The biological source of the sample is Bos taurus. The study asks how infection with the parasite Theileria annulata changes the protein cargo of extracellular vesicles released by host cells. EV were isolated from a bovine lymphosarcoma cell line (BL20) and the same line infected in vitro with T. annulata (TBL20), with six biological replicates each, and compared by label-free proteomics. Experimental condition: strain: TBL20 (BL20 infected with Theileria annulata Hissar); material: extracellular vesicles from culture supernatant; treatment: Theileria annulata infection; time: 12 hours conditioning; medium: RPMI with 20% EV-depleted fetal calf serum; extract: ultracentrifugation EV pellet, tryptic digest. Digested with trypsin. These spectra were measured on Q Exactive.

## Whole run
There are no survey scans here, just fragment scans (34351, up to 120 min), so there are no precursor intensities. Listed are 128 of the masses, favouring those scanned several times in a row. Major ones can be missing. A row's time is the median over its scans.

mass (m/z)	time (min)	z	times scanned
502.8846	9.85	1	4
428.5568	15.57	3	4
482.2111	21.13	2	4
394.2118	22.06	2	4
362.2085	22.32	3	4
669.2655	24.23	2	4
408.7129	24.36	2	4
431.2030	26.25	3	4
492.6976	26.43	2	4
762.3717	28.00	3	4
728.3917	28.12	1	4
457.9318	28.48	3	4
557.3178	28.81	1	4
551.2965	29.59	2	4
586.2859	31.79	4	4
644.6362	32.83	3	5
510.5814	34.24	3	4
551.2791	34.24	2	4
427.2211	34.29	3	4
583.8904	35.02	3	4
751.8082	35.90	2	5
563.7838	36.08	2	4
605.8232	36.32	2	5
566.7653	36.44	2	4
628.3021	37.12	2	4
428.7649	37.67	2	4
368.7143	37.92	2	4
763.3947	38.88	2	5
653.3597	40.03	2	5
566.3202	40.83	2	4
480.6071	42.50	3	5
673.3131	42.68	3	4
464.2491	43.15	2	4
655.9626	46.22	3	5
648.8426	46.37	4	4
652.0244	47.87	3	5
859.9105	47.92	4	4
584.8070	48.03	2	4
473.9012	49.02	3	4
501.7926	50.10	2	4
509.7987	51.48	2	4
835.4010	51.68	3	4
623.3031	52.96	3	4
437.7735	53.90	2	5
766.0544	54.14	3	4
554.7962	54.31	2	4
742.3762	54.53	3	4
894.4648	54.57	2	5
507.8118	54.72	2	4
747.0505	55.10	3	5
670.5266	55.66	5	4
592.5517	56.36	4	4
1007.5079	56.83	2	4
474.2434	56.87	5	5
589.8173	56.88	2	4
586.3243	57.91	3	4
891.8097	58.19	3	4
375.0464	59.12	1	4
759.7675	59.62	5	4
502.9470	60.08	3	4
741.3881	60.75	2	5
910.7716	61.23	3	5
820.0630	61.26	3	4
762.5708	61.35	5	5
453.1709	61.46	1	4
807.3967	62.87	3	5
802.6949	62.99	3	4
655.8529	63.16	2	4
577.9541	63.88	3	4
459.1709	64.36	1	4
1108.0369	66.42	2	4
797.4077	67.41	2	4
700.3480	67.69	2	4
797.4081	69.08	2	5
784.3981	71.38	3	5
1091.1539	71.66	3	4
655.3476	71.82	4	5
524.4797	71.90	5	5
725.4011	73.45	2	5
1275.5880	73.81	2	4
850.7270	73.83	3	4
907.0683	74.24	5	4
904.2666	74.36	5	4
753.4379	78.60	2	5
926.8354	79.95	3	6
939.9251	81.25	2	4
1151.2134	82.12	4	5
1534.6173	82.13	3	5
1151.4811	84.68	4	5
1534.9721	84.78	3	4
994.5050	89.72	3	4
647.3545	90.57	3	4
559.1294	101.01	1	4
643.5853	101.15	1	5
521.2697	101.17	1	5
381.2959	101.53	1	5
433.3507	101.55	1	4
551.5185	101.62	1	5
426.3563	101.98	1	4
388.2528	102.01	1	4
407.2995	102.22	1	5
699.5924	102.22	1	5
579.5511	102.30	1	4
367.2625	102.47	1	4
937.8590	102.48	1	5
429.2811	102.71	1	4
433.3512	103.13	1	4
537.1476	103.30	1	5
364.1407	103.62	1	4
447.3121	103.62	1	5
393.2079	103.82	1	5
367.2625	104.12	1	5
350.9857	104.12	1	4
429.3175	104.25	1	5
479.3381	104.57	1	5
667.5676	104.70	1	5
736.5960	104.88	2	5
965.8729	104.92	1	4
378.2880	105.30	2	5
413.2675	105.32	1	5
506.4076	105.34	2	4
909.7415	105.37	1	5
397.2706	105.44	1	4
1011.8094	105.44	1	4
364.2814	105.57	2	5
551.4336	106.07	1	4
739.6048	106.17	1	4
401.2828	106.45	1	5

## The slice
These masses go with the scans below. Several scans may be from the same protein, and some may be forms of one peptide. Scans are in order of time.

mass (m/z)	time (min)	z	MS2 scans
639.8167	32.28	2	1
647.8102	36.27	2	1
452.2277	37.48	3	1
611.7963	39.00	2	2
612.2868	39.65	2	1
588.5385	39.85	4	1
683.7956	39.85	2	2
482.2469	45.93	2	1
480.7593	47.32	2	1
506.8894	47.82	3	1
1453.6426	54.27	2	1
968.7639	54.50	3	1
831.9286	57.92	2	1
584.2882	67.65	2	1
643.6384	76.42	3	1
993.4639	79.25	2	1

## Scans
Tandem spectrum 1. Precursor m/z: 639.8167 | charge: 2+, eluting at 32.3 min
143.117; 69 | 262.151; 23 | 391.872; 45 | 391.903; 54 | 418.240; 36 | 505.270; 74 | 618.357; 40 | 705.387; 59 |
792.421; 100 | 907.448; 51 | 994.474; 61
Fragment assignments:
| m/z | ion |
|---|---|
| 143.117 | a2 |
| 262.151 | y2 |
| 418.240 | y4 |
| 505.270 | y5 |
| 618.357 | y6 |
| 705.387 | y7 |
| 792.421 | y8 |
| 907.448 | y9 |
| 994.474 | y10 |
Candidates, best first:
1) GLNSDSSISGVSR 99%

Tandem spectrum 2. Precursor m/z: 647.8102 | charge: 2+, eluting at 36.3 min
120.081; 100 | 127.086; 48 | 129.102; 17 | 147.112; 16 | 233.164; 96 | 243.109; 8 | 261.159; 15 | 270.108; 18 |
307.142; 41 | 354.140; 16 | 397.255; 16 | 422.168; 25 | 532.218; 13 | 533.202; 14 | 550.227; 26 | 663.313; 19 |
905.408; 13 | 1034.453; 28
Fragment assignments:
| m/z | ion |
|---|---|
| 120.081 | F immonium |
| 129.102 | y1-H2O |
| 147.112 | y1 |
| 233.164 | a2 |
| 243.109 | NQ internal |
| 261.159 | b2 |
| 307.142 | y2 |
| 422.168 | y3 |
| 532.218 | y4-H2O |
| 533.202 | y4-NH3 |
| 550.227 | y4 |
| 663.313 | y5 |
| 905.408 | y7 |
| 1034.453 | y8 |
Candidates, best first:
1) FIENQLQDC[+57.0215]K 90%

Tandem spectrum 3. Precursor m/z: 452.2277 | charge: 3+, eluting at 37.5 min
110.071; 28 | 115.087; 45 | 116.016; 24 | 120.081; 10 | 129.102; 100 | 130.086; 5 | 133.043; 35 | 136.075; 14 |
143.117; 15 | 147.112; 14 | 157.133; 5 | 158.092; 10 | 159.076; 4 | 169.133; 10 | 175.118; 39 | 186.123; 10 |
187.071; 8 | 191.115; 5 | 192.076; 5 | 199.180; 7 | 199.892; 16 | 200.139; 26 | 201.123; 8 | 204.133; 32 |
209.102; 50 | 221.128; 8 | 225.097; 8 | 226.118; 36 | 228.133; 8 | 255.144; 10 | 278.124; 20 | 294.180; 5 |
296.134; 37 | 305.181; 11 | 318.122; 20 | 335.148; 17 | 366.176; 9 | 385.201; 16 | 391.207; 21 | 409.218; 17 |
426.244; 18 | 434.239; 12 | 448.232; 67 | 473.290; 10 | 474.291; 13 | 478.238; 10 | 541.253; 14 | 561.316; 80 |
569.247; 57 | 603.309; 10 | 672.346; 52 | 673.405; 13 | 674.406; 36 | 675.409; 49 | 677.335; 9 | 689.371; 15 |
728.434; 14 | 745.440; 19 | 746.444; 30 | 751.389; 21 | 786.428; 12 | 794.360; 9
Fragment assignments:
| m/z | ion |
|---|---|
| 110.071 | H immonium |
| 133.043 | C(cam) immonium |
| 158.092 | y1-NH3 |
| 175.118 | y1 |
| 201.123 | SL internal |
| 209.102 | b2 |
| 225.097 | HS internal |
| 226.118 | PQ internal |
| 278.124 | b3-H2O |
| 296.134 | b3 |
| 318.122 | y2-NH3 |
| 335.148 | y2 |
| 385.201 | y6-NH3++ |
| 391.207 | b4-H2O |
| 409.218 | b4 |
| 448.232 | y3 |
| 541.253 | a5 |
| 561.316 | y4 |
| 569.247 | b5 |
| 672.346 | y5-NH3 |
| 689.371 | y5 |
| 786.428 | y6 |
| 794.360 | b7 |
Candidates, best first:
1) AHSLC[+57.0215]PQLLC[+57.0215]R 99%

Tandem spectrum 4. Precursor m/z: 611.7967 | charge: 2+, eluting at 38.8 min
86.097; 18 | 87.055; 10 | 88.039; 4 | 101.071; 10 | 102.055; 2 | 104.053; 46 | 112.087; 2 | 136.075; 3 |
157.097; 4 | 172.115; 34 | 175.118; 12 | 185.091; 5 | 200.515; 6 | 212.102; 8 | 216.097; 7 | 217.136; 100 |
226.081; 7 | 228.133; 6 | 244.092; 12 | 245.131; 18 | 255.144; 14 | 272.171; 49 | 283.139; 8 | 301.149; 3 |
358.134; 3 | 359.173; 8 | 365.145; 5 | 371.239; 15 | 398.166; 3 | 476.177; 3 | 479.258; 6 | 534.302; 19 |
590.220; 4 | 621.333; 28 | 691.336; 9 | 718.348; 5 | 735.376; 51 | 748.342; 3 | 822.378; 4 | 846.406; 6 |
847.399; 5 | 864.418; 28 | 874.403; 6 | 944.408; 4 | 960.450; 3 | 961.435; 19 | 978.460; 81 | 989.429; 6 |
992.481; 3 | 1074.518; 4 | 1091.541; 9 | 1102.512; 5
Fragment assignments:
| m/z | ion |
|---|---|
| 86.097 | L/I immonium |
| 87.055 | N immonium |
| 102.055 | E immonium |
| 104.053 | M immonium |
| 112.087 | R-NH3 immonium |
| 136.075 | Y immonium |
| 175.118 | y1 |
| 216.097 | NE-CO internal |
| 217.136 | a2 |
| 226.081 | NE-H2O internal |
| 228.133 | LN internal |
| 244.092 | NE internal |
| 245.131 | b2 |
| 255.144 | y2-NH3 |
| 272.171 | y2 |
| 358.134 | NEN internal |
| 359.173 | b3 |
| 365.145 | NSY internal |
| 371.239 | y3 |
| 534.302 | y4 |
| 621.333 | y5 |
| 718.348 | y6-NH3 |
| 735.376 | y6 |
| 846.406 | y7-H2O |
| 847.399 | y7-NH3 |
| 864.418 | y7 |
| 960.450 | y8-H2O |
| 961.435 | y8-NH3 |
| 978.460 | y8 |
| 1074.518 | y9-NH3 |
| 1091.541 | y9 |
Candidates, best first:
1) MLNENSYVPR 99%

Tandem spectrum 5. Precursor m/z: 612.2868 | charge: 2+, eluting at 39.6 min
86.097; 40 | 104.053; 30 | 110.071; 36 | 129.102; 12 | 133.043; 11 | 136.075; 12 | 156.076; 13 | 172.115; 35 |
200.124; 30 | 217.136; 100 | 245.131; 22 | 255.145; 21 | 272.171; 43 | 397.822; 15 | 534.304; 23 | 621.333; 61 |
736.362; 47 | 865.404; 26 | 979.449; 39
Against scan 4, this peptide measures about 0.98 Da heavier. Shared peaks include scan 4's b2, y2, y4 and y5. Shifted by that mass: that scan's y6 to 736.362, y7 to 865.404, y8 to 979.449.
Fragment assignments:
| m/z | ion |
|---|---|
| 86.097 | L/I immonium |
| 104.053 | M immonium |
| 136.075 | Y immonium |
| 217.136 | a2 |
| 245.131 | b2 |
| 255.145 | y2-NH3 |
| 272.171 | y2 |
| 534.304 | y4 |
| 621.333 | y5 |
| 736.362 | y6 |
| 865.404 | y7 |
| 979.449 | y8 |
Candidates, best first:
1) MLNEN[+0.9840]SYVPR 99%

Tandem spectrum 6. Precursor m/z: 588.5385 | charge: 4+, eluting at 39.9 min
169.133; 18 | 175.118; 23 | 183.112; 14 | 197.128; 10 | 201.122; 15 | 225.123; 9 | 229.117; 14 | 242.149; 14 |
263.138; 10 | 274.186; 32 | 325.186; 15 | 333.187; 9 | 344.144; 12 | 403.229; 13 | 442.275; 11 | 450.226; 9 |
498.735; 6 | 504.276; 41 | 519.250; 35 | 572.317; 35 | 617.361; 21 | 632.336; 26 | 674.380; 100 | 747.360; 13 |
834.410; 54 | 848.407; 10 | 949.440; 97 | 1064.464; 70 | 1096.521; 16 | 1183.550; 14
Fragment assignments:
| m/z | ion |
|---|---|
| 175.118 | y1 |
| 225.123 | b2-NH3 |
| 242.149 | b2 |
| 325.186 | QPV internal |
| 333.187 | y3 |
| 519.250 | y5 |
| 632.336 | y6 |
| 747.360 | y7 |
| 848.407 | y8 |
| 1096.521 | y10 |
| 1183.550 | y11 |
Candidates, best first:
1) IQPVQVHDNHSFTTDLGEGTR 99%

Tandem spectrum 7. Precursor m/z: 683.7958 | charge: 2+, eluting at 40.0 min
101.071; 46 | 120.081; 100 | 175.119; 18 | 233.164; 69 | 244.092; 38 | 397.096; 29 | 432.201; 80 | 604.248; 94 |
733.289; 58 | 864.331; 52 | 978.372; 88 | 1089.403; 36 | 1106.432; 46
Fragment assignments:
| m/z | ion |
|---|---|
| 101.071 | Q immonium |
| 120.081 | F immonium |
| 175.119 | y1 |
| 233.164 | a2 |
| 432.201 | y3 |
| 604.248 | y5 |
| 733.289 | y6 |
| 864.331 | y7 |
| 978.372 | y8 |
| 1089.403 | y9-NH3 |
| 1106.432 | y9 |
Candidates, best first:
1) LFQNMEGDC[+57.0215]PR 99%

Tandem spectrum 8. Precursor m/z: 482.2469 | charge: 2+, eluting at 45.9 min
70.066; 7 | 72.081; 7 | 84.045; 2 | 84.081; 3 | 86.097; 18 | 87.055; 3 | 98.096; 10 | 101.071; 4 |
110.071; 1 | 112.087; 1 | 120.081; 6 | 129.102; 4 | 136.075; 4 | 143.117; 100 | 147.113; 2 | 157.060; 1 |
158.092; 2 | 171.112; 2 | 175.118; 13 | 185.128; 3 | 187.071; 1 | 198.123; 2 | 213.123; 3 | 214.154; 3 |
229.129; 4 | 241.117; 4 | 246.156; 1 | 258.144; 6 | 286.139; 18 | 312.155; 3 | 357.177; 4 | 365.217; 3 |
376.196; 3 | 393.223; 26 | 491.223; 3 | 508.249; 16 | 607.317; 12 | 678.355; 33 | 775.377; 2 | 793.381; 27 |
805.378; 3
Fragment assignments:
| m/z | ion |
|---|---|
| 72.081 | V immonium |
| 86.097 | L/I immonium |
| 112.087 | R-NH3 immonium |
| 120.081 | F immonium |
| 143.117 | a1 |
| 158.092 | y1-NH3 |
| 171.112 | b1 |
| 175.118 | y1 |
| 187.071 | DA internal |
| 229.129 | y2-NH3 |
| 246.156 | y2 |
| 258.144 | a2 |
| 286.139 | b2 |
| 357.177 | b3 |
| 376.196 | y3-NH3 |
| 393.223 | y3 |
| 491.223 | y4-NH3 |
| 508.249 | y4 |
| 607.317 | y5 |
| 678.355 | y6 |
| 775.377 | y7-H2O |
| 793.381 | y7 |
Candidates, best first:
1) [+57.0215]-LDAVDFAR 85%
2) another sequence or form 15%

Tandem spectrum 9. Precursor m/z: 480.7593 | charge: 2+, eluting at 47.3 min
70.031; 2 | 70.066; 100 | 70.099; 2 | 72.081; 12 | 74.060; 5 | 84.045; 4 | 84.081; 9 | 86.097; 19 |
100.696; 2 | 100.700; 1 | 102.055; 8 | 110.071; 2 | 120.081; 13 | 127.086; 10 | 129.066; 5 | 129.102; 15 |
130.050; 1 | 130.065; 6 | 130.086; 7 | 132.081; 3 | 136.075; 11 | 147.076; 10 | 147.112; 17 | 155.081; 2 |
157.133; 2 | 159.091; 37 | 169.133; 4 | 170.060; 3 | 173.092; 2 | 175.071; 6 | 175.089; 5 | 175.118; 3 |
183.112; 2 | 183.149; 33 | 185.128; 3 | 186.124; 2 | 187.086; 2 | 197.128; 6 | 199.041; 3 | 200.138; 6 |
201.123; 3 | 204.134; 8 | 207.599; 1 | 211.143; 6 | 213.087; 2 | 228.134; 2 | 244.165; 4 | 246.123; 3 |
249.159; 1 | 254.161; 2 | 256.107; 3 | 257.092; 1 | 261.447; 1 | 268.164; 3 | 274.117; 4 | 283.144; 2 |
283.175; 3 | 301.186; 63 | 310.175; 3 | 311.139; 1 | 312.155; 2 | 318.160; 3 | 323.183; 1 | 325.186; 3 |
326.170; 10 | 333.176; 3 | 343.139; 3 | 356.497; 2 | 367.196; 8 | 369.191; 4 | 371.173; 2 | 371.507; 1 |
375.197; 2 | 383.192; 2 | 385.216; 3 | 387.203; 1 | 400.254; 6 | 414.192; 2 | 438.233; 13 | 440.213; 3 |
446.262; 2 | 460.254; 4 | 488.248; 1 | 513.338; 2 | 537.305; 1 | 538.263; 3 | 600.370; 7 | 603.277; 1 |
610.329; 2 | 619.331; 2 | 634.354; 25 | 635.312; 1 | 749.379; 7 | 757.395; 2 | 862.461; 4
Fragment assignments:
| m/z | ion |
|---|---|
| 70.066 | P immonium |
| 72.081 | V immonium |
| 84.081 | K-NH3 immonium |
| 86.097 | L/I immonium |
| 127.086 | PG-CO internal |
| 129.102 | y1-H2O |
| 130.086 | y1-NH3 |
| 147.076 | a2 |
| 147.112 | y1 |
| 155.081 | PG internal |
| 159.091 | W immonium |
| 169.133 | VP-CO internal |
| 175.071 | b2 |
| 183.112 | SL-H2O internal |
| 186.124 | y2-H2O |
| 197.128 | VP internal |
| 201.123 | SL internal |
| 204.134 | y2 |
| 246.123 | SW-CO internal |
| 256.107 | SW-H2O internal |
| 274.117 | SW internal |
| 283.175 | y3-H2O |
| 301.186 | y3 |
| 343.139 | b3-H2O |
| 369.191 | WSL-H2O internal |
| 385.216 | y7-NH3++ |
| 387.203 | WSL internal |
| 400.254 | y4 |
| 513.338 | y5 |
| 600.370 | y6 |
Candidates, best first:
1) SSWSLVPGK 99%

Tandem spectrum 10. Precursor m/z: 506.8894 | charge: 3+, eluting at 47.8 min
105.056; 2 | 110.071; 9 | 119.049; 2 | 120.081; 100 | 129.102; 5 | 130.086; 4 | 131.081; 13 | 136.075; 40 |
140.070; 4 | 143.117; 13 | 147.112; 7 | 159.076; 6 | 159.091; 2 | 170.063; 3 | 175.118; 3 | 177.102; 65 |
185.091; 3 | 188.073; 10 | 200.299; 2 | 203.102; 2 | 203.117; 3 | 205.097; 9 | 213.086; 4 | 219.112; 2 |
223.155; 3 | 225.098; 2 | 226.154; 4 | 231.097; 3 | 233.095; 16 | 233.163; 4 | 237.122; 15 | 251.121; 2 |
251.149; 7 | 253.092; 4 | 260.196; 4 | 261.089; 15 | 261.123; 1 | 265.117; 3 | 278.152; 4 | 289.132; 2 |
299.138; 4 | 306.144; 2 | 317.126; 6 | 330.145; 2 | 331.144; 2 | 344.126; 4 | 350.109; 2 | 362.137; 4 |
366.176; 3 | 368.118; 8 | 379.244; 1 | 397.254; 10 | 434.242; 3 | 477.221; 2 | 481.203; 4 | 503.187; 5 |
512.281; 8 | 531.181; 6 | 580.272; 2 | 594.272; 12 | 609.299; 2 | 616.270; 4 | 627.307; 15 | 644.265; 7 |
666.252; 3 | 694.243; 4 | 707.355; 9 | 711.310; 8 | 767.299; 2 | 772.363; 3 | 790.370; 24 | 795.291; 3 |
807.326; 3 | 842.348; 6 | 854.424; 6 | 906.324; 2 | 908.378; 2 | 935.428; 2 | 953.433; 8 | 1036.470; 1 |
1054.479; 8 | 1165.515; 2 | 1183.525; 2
Fragment assignments:
| m/z | ion |
|---|---|
| 110.071 | H immonium |
| 120.081 | F immonium |
| 129.102 | y1-H2O |
| 130.086 | y1-NH3 |
| 136.075 | Y immonium |
| 147.112 | y1 |
| 177.102 | a2 |
| 203.102 | ET-CO internal |
| 205.097 | b2 |
| 213.086 | ET-H2O internal |
| 223.155 | HL-CO internal |
| 225.098 | DH-CO internal |
| 231.097 | ET internal |
| 233.095 | ME-CO internal |
| 237.122 | TY-CO internal |
| 251.149 | HL internal |
| 253.092 | DH internal |
| 260.196 | y2 |
| 261.089 | ME internal |
| 265.117 | TY internal |
| 344.126 | MET-H2O internal |
| 362.137 | MET internal |
| 366.176 | DHL internal |
| 368.118 | DDH internal |
| 379.244 | y3-H2O |
| 397.254 | y3 |
| 477.221 | y7++ |
| 481.203 | DDHL internal |
| 512.281 | y4 |
| 531.181 | YDDH internal |
| 609.299 | y5-H2O |
| 627.307 | y5 |
| 772.363 | y6-H2O |
| 790.370 | y6 |
| 935.428 | y7-H2O |
| 953.433 | y7 |
| 1036.470 | y8-H2O |
| 1054.479 | y8 |
| 1165.515 | y9-H2O |
| 1183.525 | y9 |
Candidates, best first:
1) GFMETYYDDHLK 99%

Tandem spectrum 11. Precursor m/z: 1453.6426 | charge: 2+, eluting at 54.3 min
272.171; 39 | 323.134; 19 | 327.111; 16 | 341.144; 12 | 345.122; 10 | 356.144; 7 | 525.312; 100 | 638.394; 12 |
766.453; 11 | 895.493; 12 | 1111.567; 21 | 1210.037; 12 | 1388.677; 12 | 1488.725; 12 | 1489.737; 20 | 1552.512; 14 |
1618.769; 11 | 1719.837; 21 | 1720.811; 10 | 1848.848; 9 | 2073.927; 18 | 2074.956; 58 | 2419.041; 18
Fragment assignments:
| m/z | ion |
|---|---|
| 272.171 | y2 |
| 327.111 | PSC[+57.0215]-H2O internal |
| 341.144 | b4-H2O |
| 345.122 | PSC[+57.0215] internal |
| 356.144 | PEE internal |
| 525.312 | y5 |
| 638.394 | y6 |
| 766.453 | y7 |
| 895.493 | y8 |
| 1111.567 | y10 |
| 1488.725 | y13 |
| 1489.737 | y13 iso1 |
Candidates, best first:
1) EAGTQPSC[+57.0215]PEETETFESEEQLPGVPR with an M+2 precursor 90%

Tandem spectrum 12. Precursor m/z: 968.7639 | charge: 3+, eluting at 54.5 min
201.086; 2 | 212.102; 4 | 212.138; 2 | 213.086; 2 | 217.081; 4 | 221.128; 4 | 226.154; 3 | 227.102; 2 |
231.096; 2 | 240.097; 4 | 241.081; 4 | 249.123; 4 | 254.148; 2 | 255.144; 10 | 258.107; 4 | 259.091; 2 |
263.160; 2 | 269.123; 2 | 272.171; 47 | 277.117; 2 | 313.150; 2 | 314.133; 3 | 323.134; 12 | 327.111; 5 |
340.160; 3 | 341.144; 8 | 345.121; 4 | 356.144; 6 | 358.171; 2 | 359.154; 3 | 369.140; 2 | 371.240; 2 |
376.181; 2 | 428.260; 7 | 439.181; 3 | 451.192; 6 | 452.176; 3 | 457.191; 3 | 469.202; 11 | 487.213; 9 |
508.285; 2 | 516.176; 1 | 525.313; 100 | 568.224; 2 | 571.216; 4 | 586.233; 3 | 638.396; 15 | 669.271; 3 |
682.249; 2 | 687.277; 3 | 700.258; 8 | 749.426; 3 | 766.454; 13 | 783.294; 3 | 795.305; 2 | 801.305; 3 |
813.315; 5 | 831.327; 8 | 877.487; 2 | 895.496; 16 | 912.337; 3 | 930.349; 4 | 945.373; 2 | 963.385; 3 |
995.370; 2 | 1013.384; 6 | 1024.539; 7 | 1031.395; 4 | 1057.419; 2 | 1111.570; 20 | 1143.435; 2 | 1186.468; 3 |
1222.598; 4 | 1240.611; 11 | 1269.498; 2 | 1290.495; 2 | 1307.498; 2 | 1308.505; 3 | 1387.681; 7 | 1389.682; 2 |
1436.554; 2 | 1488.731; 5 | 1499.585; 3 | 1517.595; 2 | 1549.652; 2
Fragment assignments:
| m/z | ion |
|---|---|
| 201.086 | b2 |
| 213.086 | ET-H2O internal |
| 217.081 | ES internal |
| 221.128 | TF-CO internal |
| 227.102 | PE internal |
| 231.096 | ET internal |
| 240.097 | b3-H2O |
| 241.081 | EE-H2O internal |
| 249.123 | TF internal |
| 254.148 | PGV internal |
| 255.144 | y2-NH3 |
| 258.107 | b3 |
| 259.091 | EE internal |
| 263.160 | y5++ |
| 272.171 | y2 |
| 277.117 | FE internal |
| 313.150 | QPS internal |
| 327.111 | PSC[+57.0215]-H2O internal |
| 341.144 | b4-H2O |
| 345.121 | PSC[+57.0215] internal |
| 356.144 | PEE internal |
| 358.171 | AGTQ internal |
| 359.154 | b4 |
| 371.240 | y3 |
| 428.260 | y4 |
| 457.191 | PEET internal |
| 469.202 | b5-H2O |
| 487.213 | b5 |
| 508.285 | y5-NH3 |
| 516.176 | C[+57.0215]PEE internal |
| 525.313 | y5 |
| 571.216 | PSC[+57.0215]PE internal |
| 586.233 | PEETE internal |
| 638.396 | y6 |
| 687.277 | PEETET internal |
| 700.258 | PSC[+57.0215]PEE internal |
| 749.426 | y7-NH3 |
| 766.454 | y7 |
| 813.315 | b8-H2O |
| 831.327 | b8 |
| 877.487 | y8-H2O |
| 895.496 | y8 |
| 1024.539 | y9 |
| 1057.419 | b10 |
| 1111.570 | y10 |
| 1186.468 | b11 |
| 1222.598 | y11-H2O |
| 1240.611 | y11 |
| 1269.498 | b12-H2O |
| 1387.681 | y12 |
| 1488.731 | y13 |
| 1499.585 | b14-H2O |
| 1517.595 | b14 |
Candidates, best first:
1) EAGTQPSC[+57.0215]PEETETFESEEQLPGVPR 99%

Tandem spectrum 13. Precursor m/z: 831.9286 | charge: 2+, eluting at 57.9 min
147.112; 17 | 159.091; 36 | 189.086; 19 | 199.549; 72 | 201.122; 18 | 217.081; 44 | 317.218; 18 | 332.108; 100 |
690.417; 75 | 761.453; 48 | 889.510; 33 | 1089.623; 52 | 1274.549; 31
Fragment assignments:
| m/z | ion |
|---|---|
| 147.112 | y1 |
| 189.086 | a2 |
| 201.122 | TV internal |
| 217.081 | b2 |
| 317.218 | y3 |
| 332.108 | b3 |
| 690.417 | y6 |
| 761.453 | y7 |
| 889.510 | y8 |
| 1089.623 | y10 |
Candidates, best first:
1) SEDLETVQAPYLGLK 99%

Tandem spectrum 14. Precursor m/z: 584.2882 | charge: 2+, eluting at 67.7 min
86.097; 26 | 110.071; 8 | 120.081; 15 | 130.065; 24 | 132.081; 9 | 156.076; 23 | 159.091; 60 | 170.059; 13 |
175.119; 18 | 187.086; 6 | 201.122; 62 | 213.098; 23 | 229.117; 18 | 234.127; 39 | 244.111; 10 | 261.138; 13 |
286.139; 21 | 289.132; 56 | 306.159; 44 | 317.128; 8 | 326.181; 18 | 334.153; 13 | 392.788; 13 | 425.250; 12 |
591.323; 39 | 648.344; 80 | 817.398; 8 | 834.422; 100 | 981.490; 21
Fragment assignments:
| m/z | ion |
|---|---|
| 120.081 | F immonium |
| 159.091 | W immonium |
| 175.119 | y1 |
| 306.159 | a2 |
| 334.153 | b2 |
| 591.323 | y5 |
| 648.344 | y6 |
| 817.398 | y7-NH3 |
| 834.422 | y7 |
| 981.490 | y8 |
Candidates, best first:
1) WFWGPTAFR 99%

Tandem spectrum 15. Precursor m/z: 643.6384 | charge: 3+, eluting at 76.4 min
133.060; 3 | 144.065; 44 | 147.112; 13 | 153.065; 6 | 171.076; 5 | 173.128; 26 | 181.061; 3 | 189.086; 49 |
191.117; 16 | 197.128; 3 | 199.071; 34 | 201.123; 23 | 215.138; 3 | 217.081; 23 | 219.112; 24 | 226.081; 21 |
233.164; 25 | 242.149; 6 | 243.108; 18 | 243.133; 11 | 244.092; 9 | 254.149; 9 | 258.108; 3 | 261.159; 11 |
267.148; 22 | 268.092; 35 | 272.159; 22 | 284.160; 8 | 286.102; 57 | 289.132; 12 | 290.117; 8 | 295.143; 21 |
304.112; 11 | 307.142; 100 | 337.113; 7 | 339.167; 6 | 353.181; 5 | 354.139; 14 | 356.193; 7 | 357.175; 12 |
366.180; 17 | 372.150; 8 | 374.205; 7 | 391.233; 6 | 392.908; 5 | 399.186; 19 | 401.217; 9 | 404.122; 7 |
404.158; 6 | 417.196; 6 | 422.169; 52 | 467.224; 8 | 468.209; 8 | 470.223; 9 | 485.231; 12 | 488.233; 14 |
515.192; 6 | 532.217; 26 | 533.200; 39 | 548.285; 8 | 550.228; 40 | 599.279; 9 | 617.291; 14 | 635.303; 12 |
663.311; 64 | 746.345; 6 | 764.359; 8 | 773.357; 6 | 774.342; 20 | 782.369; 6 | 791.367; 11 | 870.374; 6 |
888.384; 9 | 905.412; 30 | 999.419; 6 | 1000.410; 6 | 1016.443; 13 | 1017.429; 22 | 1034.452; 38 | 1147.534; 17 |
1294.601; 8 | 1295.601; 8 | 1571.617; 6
Relative to scan 2, this peptide measures about 634.29 Da heavier. Shared peaks include scan 2's y1, y2, y3, y4, y5, y7 and y8.
Fragment assignments:
| m/z | ion |
|---|---|
| 147.112 | y1 |
| 173.128 | SL-CO internal |
| 189.086 | a2 |
| 191.117 | AF-CO internal |
| 199.071 | b2-H2O |
| 201.123 | SL internal |
| 215.138 | IE-CO internal |
| 217.081 | b2 |
| 219.112 | AF internal |
| 226.081 | EN-H2O internal |
| 233.164 | FI-CO internal |
| 242.149 | QL internal |
| 243.108 | NQ internal |
| 243.133 | IE internal |
| 244.092 | EN internal |
| 254.149 | SLA-H2O internal |
| 261.159 | FI internal |
| 267.148 | FF-CO internal |
| 272.159 | SLA internal |
| 286.102 | b3-H2O |
| 289.132 | y2-H2O |
| 290.117 | y2-NH3 |
| 295.143 | FF internal |
| 304.112 | b3 |
| 307.142 | y2 |
| 339.167 | IEN-H2O internal |
| 354.139 | ENQ-H2O internal |
| 356.193 | NQL internal |
| 357.175 | IEN internal |
| 366.180 | AFF internal |
| 372.150 | ENQ internal |
| 399.186 | b4-H2O |
| 404.122 | QDC[+57.0215] internal |
| 404.158 | y3-H2O |
| 417.196 | b4 |
| 422.169 | y3 |
| 470.223 | b5-H2O |
| 485.231 | IENQ internal |
| 488.233 | b5 |
| 532.217 | y4-H2O |
| 533.200 | y4-NH3 |
| 550.228 | y4 |
| 617.291 | b6-H2O |
| 635.303 | b6 |
| 663.311 | y5 |
| 764.359 | b7-H2O |
| 773.357 | y6-H2O |
| 774.342 | y6-NH3 |
| 782.369 | b7 |
| 791.367 | y6 |
| 888.384 | y7-NH3 |
| 905.412 | y7 |
| 1016.443 | y8-H2O |
| 1017.429 | y8-NH3 |
| 1034.452 | y8 |
| 1147.534 | y9 |
| 1294.601 | y10 |
| 1295.601 | y10 iso1 |
Candidates, best first:
1) DTSLAFFIENQLQDC[+57.0215]K 99%

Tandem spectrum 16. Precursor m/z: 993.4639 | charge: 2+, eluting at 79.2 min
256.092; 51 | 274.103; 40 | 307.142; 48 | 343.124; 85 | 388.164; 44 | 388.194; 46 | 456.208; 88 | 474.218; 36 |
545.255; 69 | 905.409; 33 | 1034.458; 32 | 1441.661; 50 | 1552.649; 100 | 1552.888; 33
Fragment assignments:
| m/z | ion |
|---|---|
| 256.092 | b2-H2O |
| 274.103 | b2 |
| 307.142 | y2 |
| 343.124 | b3-H2O |
| 456.208 | b4-H2O |
| 474.218 | b4 |
| 545.255 | b5 |
| 905.409 | y7 |
| 1034.458 | y8 |
| 1441.661 | y11 |
Candidates, best first:
1) [+57.0215]-DTSLAFFIENQLQDC[+57.0215]K 40%
2) another sequence or form 60%

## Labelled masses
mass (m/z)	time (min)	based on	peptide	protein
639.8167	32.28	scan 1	GLNSDSSISGVSR	SUSD3
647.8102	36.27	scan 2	FIENQLQDC[+57.0215]K	TFRC
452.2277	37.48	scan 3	AHSLC[+57.0215]PQLLC[+57.0215]R	APOC4
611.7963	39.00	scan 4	MLNENSYVPR	TFRC
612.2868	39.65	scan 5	MLNEN[+0.9840]SYVPR	TFRC
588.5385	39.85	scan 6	IQPVQVHDNHSFTTDLGEGTR	SUSD3
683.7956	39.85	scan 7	LFQNMEGDC[+57.0215]PR	TFRC
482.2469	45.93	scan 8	[+57.0215]-LDAVDFAR	TFRC
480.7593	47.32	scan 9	SSWSLVPGK	APOC4
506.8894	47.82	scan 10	GFMETYYDDHLK	APOC4
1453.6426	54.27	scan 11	EAGTQPSC[+57.0215]PEETETFESEEQLPGVPR with an M+2 precursor	TFRC
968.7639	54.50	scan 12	EAGTQPSC[+57.0215]PEETETFESEEQLPGVPR	TFRC
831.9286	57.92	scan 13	SEDLETVQAPYLGLK	SUSD3
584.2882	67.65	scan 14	WFWGPTAFR	APOC4
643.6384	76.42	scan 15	DTSLAFFIENQLQDC[+57.0215]K	TFRC
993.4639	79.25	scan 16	[+57.0215]-DTSLAFFIENQLQDC[+57.0215]K (only a guess)	TFRC, if the peptide is right

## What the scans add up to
- Scans 1, 6 and 13: 3 peptides of Sushi domain containing 3 (SUSD3, A0AAA9U2P5). These scans cover residues 150-198 of its 254 residues.
- Scans 2, 4, 5, 7, 8, 11, 12 and 15: 6 peptides of Transferrin receptor protein 1 (TFRC, A0AAA9U1C1). These scans cover residues 140-165, 179-186, 190-199, 206-221 and 391-401 of its 806 residues. Scan 16 may belong here too.
- Scans 3, 9, 10 and 14: 4 peptides of Apolipoprotein C-IV (APOC4, Q3SYR5). These scans cover residues 45-53, 71-91 and 112-122 of its 127 residues.